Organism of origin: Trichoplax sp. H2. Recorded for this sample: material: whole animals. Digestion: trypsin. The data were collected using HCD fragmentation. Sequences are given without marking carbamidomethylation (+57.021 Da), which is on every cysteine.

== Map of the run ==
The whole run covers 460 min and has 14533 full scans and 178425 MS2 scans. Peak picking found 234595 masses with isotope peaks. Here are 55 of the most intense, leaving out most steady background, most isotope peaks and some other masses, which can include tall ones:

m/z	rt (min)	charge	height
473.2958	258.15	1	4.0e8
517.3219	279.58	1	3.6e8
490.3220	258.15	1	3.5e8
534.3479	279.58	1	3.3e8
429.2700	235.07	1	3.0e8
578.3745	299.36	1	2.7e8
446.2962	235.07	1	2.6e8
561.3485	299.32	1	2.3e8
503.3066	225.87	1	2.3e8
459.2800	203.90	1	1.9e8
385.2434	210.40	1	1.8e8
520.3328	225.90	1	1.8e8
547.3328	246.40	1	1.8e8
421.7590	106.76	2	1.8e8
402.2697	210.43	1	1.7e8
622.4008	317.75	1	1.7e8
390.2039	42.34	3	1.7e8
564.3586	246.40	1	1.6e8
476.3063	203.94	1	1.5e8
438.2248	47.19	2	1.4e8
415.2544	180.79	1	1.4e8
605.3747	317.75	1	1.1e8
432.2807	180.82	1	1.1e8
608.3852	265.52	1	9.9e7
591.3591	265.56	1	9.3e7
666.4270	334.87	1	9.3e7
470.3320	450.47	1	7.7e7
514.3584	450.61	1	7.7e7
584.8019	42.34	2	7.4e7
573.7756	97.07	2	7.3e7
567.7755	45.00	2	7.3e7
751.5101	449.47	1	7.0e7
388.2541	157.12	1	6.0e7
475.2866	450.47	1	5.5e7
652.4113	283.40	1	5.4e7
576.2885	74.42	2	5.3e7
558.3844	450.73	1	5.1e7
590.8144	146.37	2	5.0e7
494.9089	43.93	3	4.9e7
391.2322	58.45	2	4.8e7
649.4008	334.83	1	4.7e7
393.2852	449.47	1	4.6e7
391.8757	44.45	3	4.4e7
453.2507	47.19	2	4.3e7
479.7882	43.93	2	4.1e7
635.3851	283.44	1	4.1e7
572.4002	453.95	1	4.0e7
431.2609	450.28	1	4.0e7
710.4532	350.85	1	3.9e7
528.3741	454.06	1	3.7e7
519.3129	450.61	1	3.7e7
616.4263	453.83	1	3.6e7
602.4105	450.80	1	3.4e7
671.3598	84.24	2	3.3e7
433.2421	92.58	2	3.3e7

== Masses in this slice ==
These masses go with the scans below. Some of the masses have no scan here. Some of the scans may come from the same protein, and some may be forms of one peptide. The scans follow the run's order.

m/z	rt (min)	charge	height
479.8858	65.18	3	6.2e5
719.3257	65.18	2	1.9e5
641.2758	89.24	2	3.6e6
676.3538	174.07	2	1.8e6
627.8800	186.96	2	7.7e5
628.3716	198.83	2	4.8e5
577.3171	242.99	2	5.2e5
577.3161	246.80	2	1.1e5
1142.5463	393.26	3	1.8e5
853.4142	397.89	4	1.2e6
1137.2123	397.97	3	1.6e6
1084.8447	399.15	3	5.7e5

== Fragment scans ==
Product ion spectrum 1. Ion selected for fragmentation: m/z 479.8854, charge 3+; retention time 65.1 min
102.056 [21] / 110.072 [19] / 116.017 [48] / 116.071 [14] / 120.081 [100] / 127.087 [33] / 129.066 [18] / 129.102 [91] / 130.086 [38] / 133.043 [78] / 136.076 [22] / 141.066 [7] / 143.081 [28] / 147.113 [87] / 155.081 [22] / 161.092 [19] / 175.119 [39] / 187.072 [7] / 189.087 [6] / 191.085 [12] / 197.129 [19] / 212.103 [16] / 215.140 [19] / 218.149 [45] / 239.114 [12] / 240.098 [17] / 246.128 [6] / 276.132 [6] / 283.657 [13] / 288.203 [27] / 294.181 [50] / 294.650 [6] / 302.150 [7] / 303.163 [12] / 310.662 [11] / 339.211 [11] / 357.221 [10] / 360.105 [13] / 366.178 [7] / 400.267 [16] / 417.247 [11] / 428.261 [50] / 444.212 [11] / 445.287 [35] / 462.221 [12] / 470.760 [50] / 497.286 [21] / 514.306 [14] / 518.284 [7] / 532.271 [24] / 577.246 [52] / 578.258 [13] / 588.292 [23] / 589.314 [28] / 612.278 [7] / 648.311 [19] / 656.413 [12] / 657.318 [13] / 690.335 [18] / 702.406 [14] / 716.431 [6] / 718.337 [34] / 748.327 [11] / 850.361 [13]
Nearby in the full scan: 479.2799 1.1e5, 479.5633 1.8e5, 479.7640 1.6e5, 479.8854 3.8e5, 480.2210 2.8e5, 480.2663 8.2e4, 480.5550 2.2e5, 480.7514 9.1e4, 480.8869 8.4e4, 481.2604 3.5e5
Candidate: RISACCLDEDAK
Posterior probability: 0.99
Fragment matches: 102.056 = Imm-E, 127.087 = b2-NH3^2, 129.102 = y1-H2O, 130.086 = y1-NH3, 133.043 = Imm-C(cam), 147.113 = y1, 218.149 = y2, 294.650 = b5^2, 339.211 = b3-H2O, 357.221 = b3, 360.105 = internal DED, 400.267 = a4, 428.261 = b4, 444.212 = y4-H2O, 462.221 = y4, 577.246 = y5, 588.292 = b5, 690.335 = y6, 748.327 = b6, 850.361 = y7

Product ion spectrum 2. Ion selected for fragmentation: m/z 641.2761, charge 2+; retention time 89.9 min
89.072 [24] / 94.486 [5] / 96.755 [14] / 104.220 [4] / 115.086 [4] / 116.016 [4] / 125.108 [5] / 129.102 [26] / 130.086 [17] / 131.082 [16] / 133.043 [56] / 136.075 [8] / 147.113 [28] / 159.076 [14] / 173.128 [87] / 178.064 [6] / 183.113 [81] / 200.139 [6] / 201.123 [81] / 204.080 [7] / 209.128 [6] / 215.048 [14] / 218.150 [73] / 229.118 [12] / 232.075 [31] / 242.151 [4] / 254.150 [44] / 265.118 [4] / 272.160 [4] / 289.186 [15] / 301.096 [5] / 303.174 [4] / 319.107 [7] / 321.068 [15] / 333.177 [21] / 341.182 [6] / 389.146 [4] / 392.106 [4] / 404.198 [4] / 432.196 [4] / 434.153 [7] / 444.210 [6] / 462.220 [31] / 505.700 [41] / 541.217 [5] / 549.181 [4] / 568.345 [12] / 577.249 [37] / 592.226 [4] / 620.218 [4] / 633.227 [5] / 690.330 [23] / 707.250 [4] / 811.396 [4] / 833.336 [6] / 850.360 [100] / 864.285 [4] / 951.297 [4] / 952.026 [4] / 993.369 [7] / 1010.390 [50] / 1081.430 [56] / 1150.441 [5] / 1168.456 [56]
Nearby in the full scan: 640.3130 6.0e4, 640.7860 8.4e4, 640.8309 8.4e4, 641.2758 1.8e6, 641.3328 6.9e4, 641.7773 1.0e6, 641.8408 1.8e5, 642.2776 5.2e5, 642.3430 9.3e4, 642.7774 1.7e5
Against scan 1, the neutral mass is about 156.10 Da lighter. Shared peaks include scan 1's y1, y2, y4, y5, y6 and y7. Moved by the same mass: that scan's b3 to 201.123 (b2 here), b4 to 272.160 (b3 here), b6 to 592.226 (b5 here).
Candidate: ISACCLDEDAK
Posterior probability: 0.99
Fragment matches: 129.102 = y1-H2O, 130.086 = y1-NH3, 131.082 = internal SA-CO, 133.043 = Imm-C(cam), 147.113 = y1, 159.076 = internal SA, 173.128 = a2, 183.113 = b2-H2O, 200.139 = y2-H2O, 201.123 = b2, 204.080 = internal AC-CO, 218.150 = y2, 229.118 = internal LD, 232.075 = internal AC, 254.150 = b3-H2O, 272.160 = b3, 301.096 = internal SAC-H2O, 319.107 = internal SAC, 321.068 = internal CC, 333.177 = y3, 389.146 = internal CLD, 392.106 = internal ACC, 434.153 = internal CCL, 444.210 = y4-H2O, 462.220 = y4, 505.700 = y8^2, 541.217 = y9^2, 549.181 = internal CCLD, 577.249 = y5, 592.226 = b5, 690.330 = y6, 833.336 = y7-NH3, 850.360 = y7, 993.369 = y8-NH3, 1010.390 = y8, 1081.430 = y9, 1150.441 = y10-H2O, 1168.456 = y10

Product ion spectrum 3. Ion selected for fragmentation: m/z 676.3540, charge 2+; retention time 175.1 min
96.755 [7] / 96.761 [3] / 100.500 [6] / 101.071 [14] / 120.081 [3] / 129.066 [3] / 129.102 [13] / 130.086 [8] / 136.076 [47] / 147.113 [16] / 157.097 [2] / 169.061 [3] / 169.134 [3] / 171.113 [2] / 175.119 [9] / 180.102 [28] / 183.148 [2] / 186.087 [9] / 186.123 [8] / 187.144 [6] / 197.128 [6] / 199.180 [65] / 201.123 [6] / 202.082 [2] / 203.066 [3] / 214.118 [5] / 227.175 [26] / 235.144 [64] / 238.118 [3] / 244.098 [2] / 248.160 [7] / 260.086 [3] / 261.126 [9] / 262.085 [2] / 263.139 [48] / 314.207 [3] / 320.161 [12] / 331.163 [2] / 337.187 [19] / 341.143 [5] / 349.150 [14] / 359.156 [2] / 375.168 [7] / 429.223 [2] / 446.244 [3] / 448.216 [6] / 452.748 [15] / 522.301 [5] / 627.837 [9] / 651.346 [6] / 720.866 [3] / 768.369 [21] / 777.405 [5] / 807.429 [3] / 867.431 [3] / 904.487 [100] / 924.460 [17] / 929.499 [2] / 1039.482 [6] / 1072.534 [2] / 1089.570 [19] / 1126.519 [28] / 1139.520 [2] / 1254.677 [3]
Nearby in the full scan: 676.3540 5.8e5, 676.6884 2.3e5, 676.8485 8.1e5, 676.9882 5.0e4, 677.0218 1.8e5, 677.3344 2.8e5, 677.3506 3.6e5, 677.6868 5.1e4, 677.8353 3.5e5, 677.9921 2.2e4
Candidate: VYGQPGVEFTVR
Posterior probability: 0.99
Fragment matches: 101.071 = Imm-Q, 120.081 = Imm-F, 129.102 = internal GV-CO, 136.076 = Imm-Y, 157.097 = internal GV, 175.119 = y1, 186.087 = internal GQ, 201.123 = internal TV, 235.144 = a2, 263.139 = b2, 320.161 = b3, 349.150 = internal YGQ, 448.216 = b4, 452.748 = y8^2, 522.301 = y4, 651.346 = y5, 807.429 = y7, 904.487 = y8, 1072.534 = y10-NH3, 1089.570 = y10
Probably co-isolated: LLSDGVGCQYLK (2+, m/z 676.85): 147.113 = y1, 227.175 = b2, 314.207 = b3, 768.369 = y6, 924.460 = y8, 1039.482 = y9, 1126.519 = y10

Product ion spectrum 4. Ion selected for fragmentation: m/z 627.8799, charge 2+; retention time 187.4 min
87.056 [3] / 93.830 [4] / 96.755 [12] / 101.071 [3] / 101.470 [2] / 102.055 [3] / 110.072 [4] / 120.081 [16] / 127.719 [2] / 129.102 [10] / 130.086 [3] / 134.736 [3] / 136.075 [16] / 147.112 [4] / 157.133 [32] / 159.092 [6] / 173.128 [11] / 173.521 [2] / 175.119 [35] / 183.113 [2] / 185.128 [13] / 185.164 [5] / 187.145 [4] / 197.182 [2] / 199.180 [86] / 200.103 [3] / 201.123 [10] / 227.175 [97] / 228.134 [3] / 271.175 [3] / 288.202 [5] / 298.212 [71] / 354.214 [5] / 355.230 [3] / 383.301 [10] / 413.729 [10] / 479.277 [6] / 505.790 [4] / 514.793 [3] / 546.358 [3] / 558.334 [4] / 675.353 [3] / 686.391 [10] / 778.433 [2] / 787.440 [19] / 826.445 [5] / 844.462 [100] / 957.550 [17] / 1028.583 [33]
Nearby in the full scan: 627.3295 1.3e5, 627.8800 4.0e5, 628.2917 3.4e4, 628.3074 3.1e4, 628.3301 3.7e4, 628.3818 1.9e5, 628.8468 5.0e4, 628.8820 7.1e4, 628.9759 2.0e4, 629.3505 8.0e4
Candidate: LLAIGTQNGVIR
Posterior probability: 0.99
Fragment matches: 87.056 = Imm-N, 101.071 = Imm-Q, 157.133 = internal LA-CO, 175.119 = y1, 185.128 = internal LA, 199.180 = a2, 227.175 = b2, 271.175 = y2-NH3, 288.202 = y2, 298.212 = b3, 413.729 = y8-H2O^2, 479.277 = y9^2, 505.790 = y10-H2O^2, 514.793 = y10^2, 558.334 = y5, 686.391 = y6, 787.440 = y7, 826.445 = y8-H2O, 844.462 = y8, 957.550 = y9, 1028.583 = y10

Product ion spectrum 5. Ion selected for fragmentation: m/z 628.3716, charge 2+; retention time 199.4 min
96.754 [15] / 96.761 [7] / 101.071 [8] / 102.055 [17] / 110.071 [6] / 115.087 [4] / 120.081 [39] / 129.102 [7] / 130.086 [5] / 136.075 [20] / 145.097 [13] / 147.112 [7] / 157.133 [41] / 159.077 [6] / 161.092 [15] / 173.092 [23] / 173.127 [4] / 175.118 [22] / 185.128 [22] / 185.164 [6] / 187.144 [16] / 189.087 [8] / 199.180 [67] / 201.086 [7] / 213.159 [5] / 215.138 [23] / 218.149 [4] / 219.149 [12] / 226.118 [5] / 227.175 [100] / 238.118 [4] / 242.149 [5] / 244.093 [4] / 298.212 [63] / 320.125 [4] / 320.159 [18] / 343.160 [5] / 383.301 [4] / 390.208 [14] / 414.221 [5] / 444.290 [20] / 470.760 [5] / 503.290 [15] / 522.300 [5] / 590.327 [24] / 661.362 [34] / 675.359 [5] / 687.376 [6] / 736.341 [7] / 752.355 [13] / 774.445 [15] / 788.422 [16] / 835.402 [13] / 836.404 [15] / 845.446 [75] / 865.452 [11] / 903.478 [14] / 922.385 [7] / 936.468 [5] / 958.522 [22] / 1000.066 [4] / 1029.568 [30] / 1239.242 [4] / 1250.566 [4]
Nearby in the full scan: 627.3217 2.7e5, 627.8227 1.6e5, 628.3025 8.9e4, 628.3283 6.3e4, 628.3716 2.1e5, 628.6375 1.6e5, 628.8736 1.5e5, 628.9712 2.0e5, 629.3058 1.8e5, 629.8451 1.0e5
Compared with scan 4, this peptide measures about 0.98 Da heavier. Shared peaks include that scan's b2, b3 and y1. Shifted by that mass: that scan's y6 to 687.376, y7 to 788.422, y8 to 845.446, y9 to 958.522, y10 to 1029.568.
Candidate: LLAIGTQN(+0.98)GVIR
Posterior probability: 0.98
Fragment matches: 101.071 = Imm-Q, 157.133 = internal LA-CO, 159.077 = internal GT, 175.118 = y1, 185.128 = internal LA, 185.164 = internal VI-CO, 199.180 = a2, 213.159 = internal VI, 227.175 = b2, 242.149 = internal AIG, 244.093 = internal QN(+0.98), 298.212 = b3, 414.221 = y8-H2O^2, 444.290 = y4, 470.760 = y9-H2O^2, 687.376 = y6, 788.422 = y7, 845.446 = y8, 958.522 = y9, 1029.568 = y10

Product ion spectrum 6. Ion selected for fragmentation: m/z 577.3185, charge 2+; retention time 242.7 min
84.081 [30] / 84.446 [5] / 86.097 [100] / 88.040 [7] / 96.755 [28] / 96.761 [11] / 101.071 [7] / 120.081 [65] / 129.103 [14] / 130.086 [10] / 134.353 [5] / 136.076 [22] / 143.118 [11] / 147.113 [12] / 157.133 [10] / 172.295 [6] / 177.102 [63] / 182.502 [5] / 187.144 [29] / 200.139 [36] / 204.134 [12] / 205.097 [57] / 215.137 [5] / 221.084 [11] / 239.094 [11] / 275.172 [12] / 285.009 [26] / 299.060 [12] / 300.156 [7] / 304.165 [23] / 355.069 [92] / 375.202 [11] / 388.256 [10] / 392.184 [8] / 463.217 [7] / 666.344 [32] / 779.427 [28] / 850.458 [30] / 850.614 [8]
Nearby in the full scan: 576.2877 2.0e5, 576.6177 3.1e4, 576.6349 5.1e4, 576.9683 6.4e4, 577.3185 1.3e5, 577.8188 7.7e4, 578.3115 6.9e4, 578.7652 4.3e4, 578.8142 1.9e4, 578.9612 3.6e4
Candidate: GFVALYDLAGK
Posterior probability: 0.99
Fragment matches: 84.081 = Imm-K-NH3, 86.097 = Imm-L/I, 88.040 = Imm-D, 120.081 = Imm-F, 129.103 = y1-H2O, 130.086 = y1-NH3, 136.076 = Imm-Y, 147.113 = y1, 177.102 = a2, 204.134 = y2, 205.097 = b2, 275.172 = y3, 300.156 = internal DLA, 304.165 = b3, 375.202 = b4, 388.256 = y4, 392.184 = internal LYD, 463.217 = internal ALYD, 666.344 = y6, 779.427 = y7, 850.458 = y8

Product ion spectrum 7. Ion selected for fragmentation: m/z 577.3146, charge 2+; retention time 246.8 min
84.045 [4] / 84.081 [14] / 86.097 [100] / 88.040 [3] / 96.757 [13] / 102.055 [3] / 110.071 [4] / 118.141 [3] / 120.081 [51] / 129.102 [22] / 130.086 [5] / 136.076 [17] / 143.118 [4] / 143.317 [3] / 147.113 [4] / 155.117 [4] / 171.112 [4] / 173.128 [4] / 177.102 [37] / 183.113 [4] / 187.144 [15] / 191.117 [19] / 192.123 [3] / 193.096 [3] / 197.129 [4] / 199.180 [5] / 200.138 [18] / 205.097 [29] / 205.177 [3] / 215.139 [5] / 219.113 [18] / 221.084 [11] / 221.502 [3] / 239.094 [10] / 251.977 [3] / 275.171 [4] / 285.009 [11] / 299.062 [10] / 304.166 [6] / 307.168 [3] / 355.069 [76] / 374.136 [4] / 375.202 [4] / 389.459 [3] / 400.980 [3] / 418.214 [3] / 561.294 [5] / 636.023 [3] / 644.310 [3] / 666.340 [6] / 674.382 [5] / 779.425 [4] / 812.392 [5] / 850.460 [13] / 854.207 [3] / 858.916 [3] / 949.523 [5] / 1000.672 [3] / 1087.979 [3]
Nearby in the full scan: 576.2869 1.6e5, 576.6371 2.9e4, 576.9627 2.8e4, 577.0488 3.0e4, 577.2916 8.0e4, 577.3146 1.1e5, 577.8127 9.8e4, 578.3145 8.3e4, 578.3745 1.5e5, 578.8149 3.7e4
Same precursor as scan 6, but 4 min later. The peaks in common include that scan's b2, b3, b4, y1, y3, y6, y7 and y8.
Candidate: GFVALYDLAGK
Posterior probability: 0.99
Fragment matches: 84.081 = Imm-K-NH3, 86.097 = Imm-L/I, 88.040 = Imm-D, 120.081 = Imm-F, 129.102 = y1-H2O, 130.086 = y1-NH3, 136.076 = Imm-Y, 143.118 = internal VA-CO, 147.113 = y1, 171.112 = internal VA, 177.102 = a2, 205.097 = b2, 275.171 = y3, 304.166 = b3, 375.202 = b4, 666.340 = y6, 779.425 = y7, 850.460 = y8, 949.523 = y9

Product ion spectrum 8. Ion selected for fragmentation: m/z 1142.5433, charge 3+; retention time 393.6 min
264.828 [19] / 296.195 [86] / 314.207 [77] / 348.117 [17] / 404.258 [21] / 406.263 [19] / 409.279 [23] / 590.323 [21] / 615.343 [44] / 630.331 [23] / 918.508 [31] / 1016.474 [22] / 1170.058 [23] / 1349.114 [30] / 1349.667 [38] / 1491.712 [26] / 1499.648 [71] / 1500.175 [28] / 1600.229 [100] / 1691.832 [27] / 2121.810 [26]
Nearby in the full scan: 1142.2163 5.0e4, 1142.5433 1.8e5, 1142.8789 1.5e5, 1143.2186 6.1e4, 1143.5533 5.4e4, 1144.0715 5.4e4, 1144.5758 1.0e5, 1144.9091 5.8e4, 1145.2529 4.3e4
Candidate: IISIGEDNMICM(+15.99)WEINTENQVSQLGETKR with an M+1 precursor
Posterior probability: 0.45
Other contenders: IISIGEDNM(+15.99)ICMWEINTENQVSQLGETKR with an M+1 precursor 0.45
The peaks do not settle the modification site.
Fragment matches (best match): 296.195 = b3-H2O, 314.207 = b3, 404.258 = y3, 409.279 = b4-H2O, 590.323 = y5, 630.331 = y11^2, 918.508 = y8, 1170.058 = y19^2, 1349.114 = y22^2, 1499.648 = y25^2

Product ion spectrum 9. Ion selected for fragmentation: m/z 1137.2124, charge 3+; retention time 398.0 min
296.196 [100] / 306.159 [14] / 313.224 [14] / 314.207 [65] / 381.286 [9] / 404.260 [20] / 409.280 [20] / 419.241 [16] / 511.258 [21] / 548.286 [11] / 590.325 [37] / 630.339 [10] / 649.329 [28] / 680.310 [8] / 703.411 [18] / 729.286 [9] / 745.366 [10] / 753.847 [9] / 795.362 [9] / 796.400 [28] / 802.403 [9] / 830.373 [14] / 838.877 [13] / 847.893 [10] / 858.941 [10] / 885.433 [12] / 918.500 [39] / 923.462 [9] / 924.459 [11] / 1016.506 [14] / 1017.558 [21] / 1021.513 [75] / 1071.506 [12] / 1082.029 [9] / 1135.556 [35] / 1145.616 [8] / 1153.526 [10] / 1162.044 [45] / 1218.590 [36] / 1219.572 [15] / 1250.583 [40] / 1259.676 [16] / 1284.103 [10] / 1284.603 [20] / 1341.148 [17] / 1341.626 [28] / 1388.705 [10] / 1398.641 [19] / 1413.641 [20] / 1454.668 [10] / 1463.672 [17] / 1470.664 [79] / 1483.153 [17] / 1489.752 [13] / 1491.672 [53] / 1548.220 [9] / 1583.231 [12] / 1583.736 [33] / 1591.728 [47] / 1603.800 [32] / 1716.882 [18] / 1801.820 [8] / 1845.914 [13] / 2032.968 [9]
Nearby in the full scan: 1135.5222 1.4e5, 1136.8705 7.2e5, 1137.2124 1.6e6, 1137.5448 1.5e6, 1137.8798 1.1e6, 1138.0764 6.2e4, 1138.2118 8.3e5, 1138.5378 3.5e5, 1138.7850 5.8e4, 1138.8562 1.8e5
Candidate: IISIGEDNMICMWEINTENQVSQLGETKR with an M+1 precursor
Posterior probability: 0.99
Fragment matches: 296.196 = b3-H2O, 314.207 = b3, 404.260 = y3, 409.280 = b4-H2O, 590.325 = y5, 630.339 = y11^2, 703.411 = y6, 802.403 = y14^2, 858.941 = y15^2, 918.500 = y8, 923.462 = y16^2, 1016.506 = y17^2, 1017.558 = y9, 1082.029 = y18^2, 1145.616 = y10, 1153.526 = y19-NH3^2, 1162.044 = y19^2, 1218.590 = y20^2, 1259.676 = y11, 1284.103 = y21^2, 1284.603 = y21^2 M+1, 1388.705 = y12, 1398.641 = y23^2, 1483.153 = y25-NH3^2, 1489.752 = y13, 1491.672 = y25^2, 1548.220 = y26^2, 1583.231 = y27-NH3^2, 1583.736 = y27-NH3^2 M+1, 1591.728 = y27^2, 1603.800 = y14, 1716.882 = y15, 1845.914 = y16

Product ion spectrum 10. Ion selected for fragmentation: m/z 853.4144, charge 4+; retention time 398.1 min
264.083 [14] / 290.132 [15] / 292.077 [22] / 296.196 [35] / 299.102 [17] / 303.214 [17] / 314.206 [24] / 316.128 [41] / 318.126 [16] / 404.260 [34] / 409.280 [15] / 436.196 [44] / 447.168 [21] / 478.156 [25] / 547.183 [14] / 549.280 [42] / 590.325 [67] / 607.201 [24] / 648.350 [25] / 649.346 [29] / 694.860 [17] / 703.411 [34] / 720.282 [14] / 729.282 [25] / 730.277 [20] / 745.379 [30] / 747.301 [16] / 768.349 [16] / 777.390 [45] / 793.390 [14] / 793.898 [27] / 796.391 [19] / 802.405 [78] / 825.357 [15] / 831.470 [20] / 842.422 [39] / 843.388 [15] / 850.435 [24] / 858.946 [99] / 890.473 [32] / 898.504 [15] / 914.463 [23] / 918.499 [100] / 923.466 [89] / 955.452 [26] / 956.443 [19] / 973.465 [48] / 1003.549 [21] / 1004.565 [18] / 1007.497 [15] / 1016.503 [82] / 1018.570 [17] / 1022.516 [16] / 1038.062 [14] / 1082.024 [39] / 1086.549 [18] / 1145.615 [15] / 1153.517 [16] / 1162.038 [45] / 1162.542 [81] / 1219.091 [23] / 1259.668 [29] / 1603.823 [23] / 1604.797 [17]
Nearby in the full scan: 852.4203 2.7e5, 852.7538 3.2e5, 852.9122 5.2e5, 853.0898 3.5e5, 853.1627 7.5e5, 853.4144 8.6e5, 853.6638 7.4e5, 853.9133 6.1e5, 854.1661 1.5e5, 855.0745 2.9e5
Candidate: IISIGEDNMICMWEINTENQVSQLGETKR with an M+2 precursor
Posterior probability: 0.99
Fragment matches: 264.083 = internal CM-CO, 290.132 = internal MW-CO, 292.077 = internal CM, 296.196 = b3-H2O, 303.214 = y2, 314.206 = b3, 316.128 = internal WE, 318.126 = internal MW, 404.260 = y3, 409.280 = b4-H2O, 447.168 = internal MWE, 478.156 = internal CMW, 590.325 = y5, 607.201 = internal CMWE, 694.860 = y12^2, 703.411 = y6, 745.379 = y13^2, 793.390 = y14-H2O^2, 793.898 = y14-NH3^2, 802.405 = y14^2, 831.470 = y7, 842.422 = b8, 850.435 = y15-NH3^2, 858.946 = y15^2, 914.463 = y16-H2O^2, 918.499 = y8, 923.466 = y16^2, 955.452 = b9-H2O, 956.443 = b9-NH3, 973.465 = b9, 1007.497 = y17-H2O^2, 1016.503 = y17^2, 1082.024 = y18^2, 1086.549 = b10, 1145.615 = y10, 1153.517 = y19-NH3^2, 1162.038 = y19^2, 1162.542 = y19^2 M+1, 1259.668 = y11, 1603.823 = y14

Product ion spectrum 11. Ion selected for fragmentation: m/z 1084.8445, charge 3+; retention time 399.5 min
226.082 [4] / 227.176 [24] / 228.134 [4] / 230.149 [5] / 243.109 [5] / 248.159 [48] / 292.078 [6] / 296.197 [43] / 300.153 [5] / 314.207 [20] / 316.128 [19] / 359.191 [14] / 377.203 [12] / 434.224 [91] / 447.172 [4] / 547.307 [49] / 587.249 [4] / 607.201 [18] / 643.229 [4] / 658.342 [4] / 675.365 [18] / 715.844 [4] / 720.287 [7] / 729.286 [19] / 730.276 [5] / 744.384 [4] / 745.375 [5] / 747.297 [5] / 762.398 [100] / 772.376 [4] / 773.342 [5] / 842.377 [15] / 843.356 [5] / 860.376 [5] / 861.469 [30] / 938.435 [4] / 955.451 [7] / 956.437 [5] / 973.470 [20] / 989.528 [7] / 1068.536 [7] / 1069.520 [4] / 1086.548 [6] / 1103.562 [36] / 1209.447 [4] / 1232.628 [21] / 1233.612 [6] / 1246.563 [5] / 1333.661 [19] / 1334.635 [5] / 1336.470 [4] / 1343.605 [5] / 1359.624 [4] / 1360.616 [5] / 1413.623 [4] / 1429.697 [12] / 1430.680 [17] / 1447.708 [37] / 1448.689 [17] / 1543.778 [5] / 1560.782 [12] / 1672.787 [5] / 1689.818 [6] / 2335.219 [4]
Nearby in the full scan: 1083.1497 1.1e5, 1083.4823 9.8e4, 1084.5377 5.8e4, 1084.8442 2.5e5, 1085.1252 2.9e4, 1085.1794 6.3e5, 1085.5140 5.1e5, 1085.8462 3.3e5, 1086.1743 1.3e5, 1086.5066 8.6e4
Candidate: IISIGEDNMICMWEINTENQVSQLGETK
Posterior probability: 0.99
Fragment matches: 227.176 = b2, 228.134 = internal IN, 230.149 = y2-H2O, 243.109 = internal NQ, 248.159 = y2, 292.078 = internal CM, 296.197 = b3-H2O, 300.153 = internal IGE, 314.207 = b3, 316.128 = internal WE, 359.191 = y3-H2O, 377.203 = y3, 434.224 = y4, 447.172 = internal MWE, 547.307 = y5, 607.201 = internal CMWE, 658.342 = y6-NH3, 675.365 = y6, 715.844 = y13-NH3^2, 744.384 = y7-H2O, 745.375 = y7-NH3, 762.398 = y7, 772.376 = y14-NH3^2, 861.469 = y8, 955.451 = b9-H2O, 956.437 = b9-NH3, 973.470 = b9, 989.528 = y9, 1068.536 = b10-H2O, 1069.520 = b10-NH3, 1086.548 = b10, 1103.562 = y10, 1232.628 = y11, 1246.563 = b11, 1333.661 = y12, 1359.624 = b12-H2O, 1413.623 = y24^2, 1429.697 = y13-H2O, 1430.680 = y13-NH3, 1447.708 = y13, 1543.778 = y14-NH3, 1560.782 = y14, 1672.787 = y15-NH3, 1689.818 = y15

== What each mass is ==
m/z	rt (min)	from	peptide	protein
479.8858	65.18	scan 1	RISACCLDEDAK	Lethal giant larvae homologue 2 domain-containing protein (B3S8G3)
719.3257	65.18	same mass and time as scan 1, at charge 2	RISACCLDEDAK	Lethal giant larvae homologue 2 domain-containing protein (B3S8G3)
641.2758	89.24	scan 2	ISACCLDEDAK	Lethal giant larvae homologue 2 domain-containing protein (B3S8G3)
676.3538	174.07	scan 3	VYGQPGVEFTVR	Lethal giant larvae homologue 2 domain-containing protein (B3S8G3)
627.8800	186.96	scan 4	LLAIGTQNGVIR	Lethal giant larvae homologue 2 domain-containing protein (B3S8G3)
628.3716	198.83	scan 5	LLAIGTQN(+0.98)GVIR	Lethal giant larvae homologue 2 domain-containing protein (B3S8G3)
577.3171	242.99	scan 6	GFVALYDLAGK	Lethal giant larvae homologue 2 domain-containing protein (B3S8G3)
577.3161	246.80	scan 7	GFVALYDLAGK	Lethal giant larvae homologue 2 domain-containing protein (B3S8G3)
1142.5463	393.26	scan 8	IISIGEDNMICM(+15.99)WEINTENQVSQLGETKR with an M+1 precursor (site uncertain)	Lethal giant larvae homologue 2 domain-containing protein (B3S8G3)
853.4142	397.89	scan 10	IISIGEDNMICMWEINTENQVSQLGETKR with an M+2 precursor	Lethal giant larvae homologue 2 domain-containing protein (B3S8G3)
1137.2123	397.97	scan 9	IISIGEDNMICMWEINTENQVSQLGETKR with an M+1 precursor	Lethal giant larvae homologue 2 domain-containing protein (B3S8G3)
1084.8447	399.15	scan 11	IISIGEDNMICMWEINTENQVSQLGETK	Lethal giant larvae homologue 2 domain-containing protein (B3S8G3)

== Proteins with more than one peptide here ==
- Scans 1, 2, 3, 4, 5, 6, 7, 8, 9, 10 and 11: 7 peptides of Lethal giant larvae homologue 2 domain-containing protein (TRIADDRAFT_31093, B3S8G3, Trichoplax adhaerens). These scans cover residues 21-44, 63-91, 99-110 and 177-187 of its 900 residues.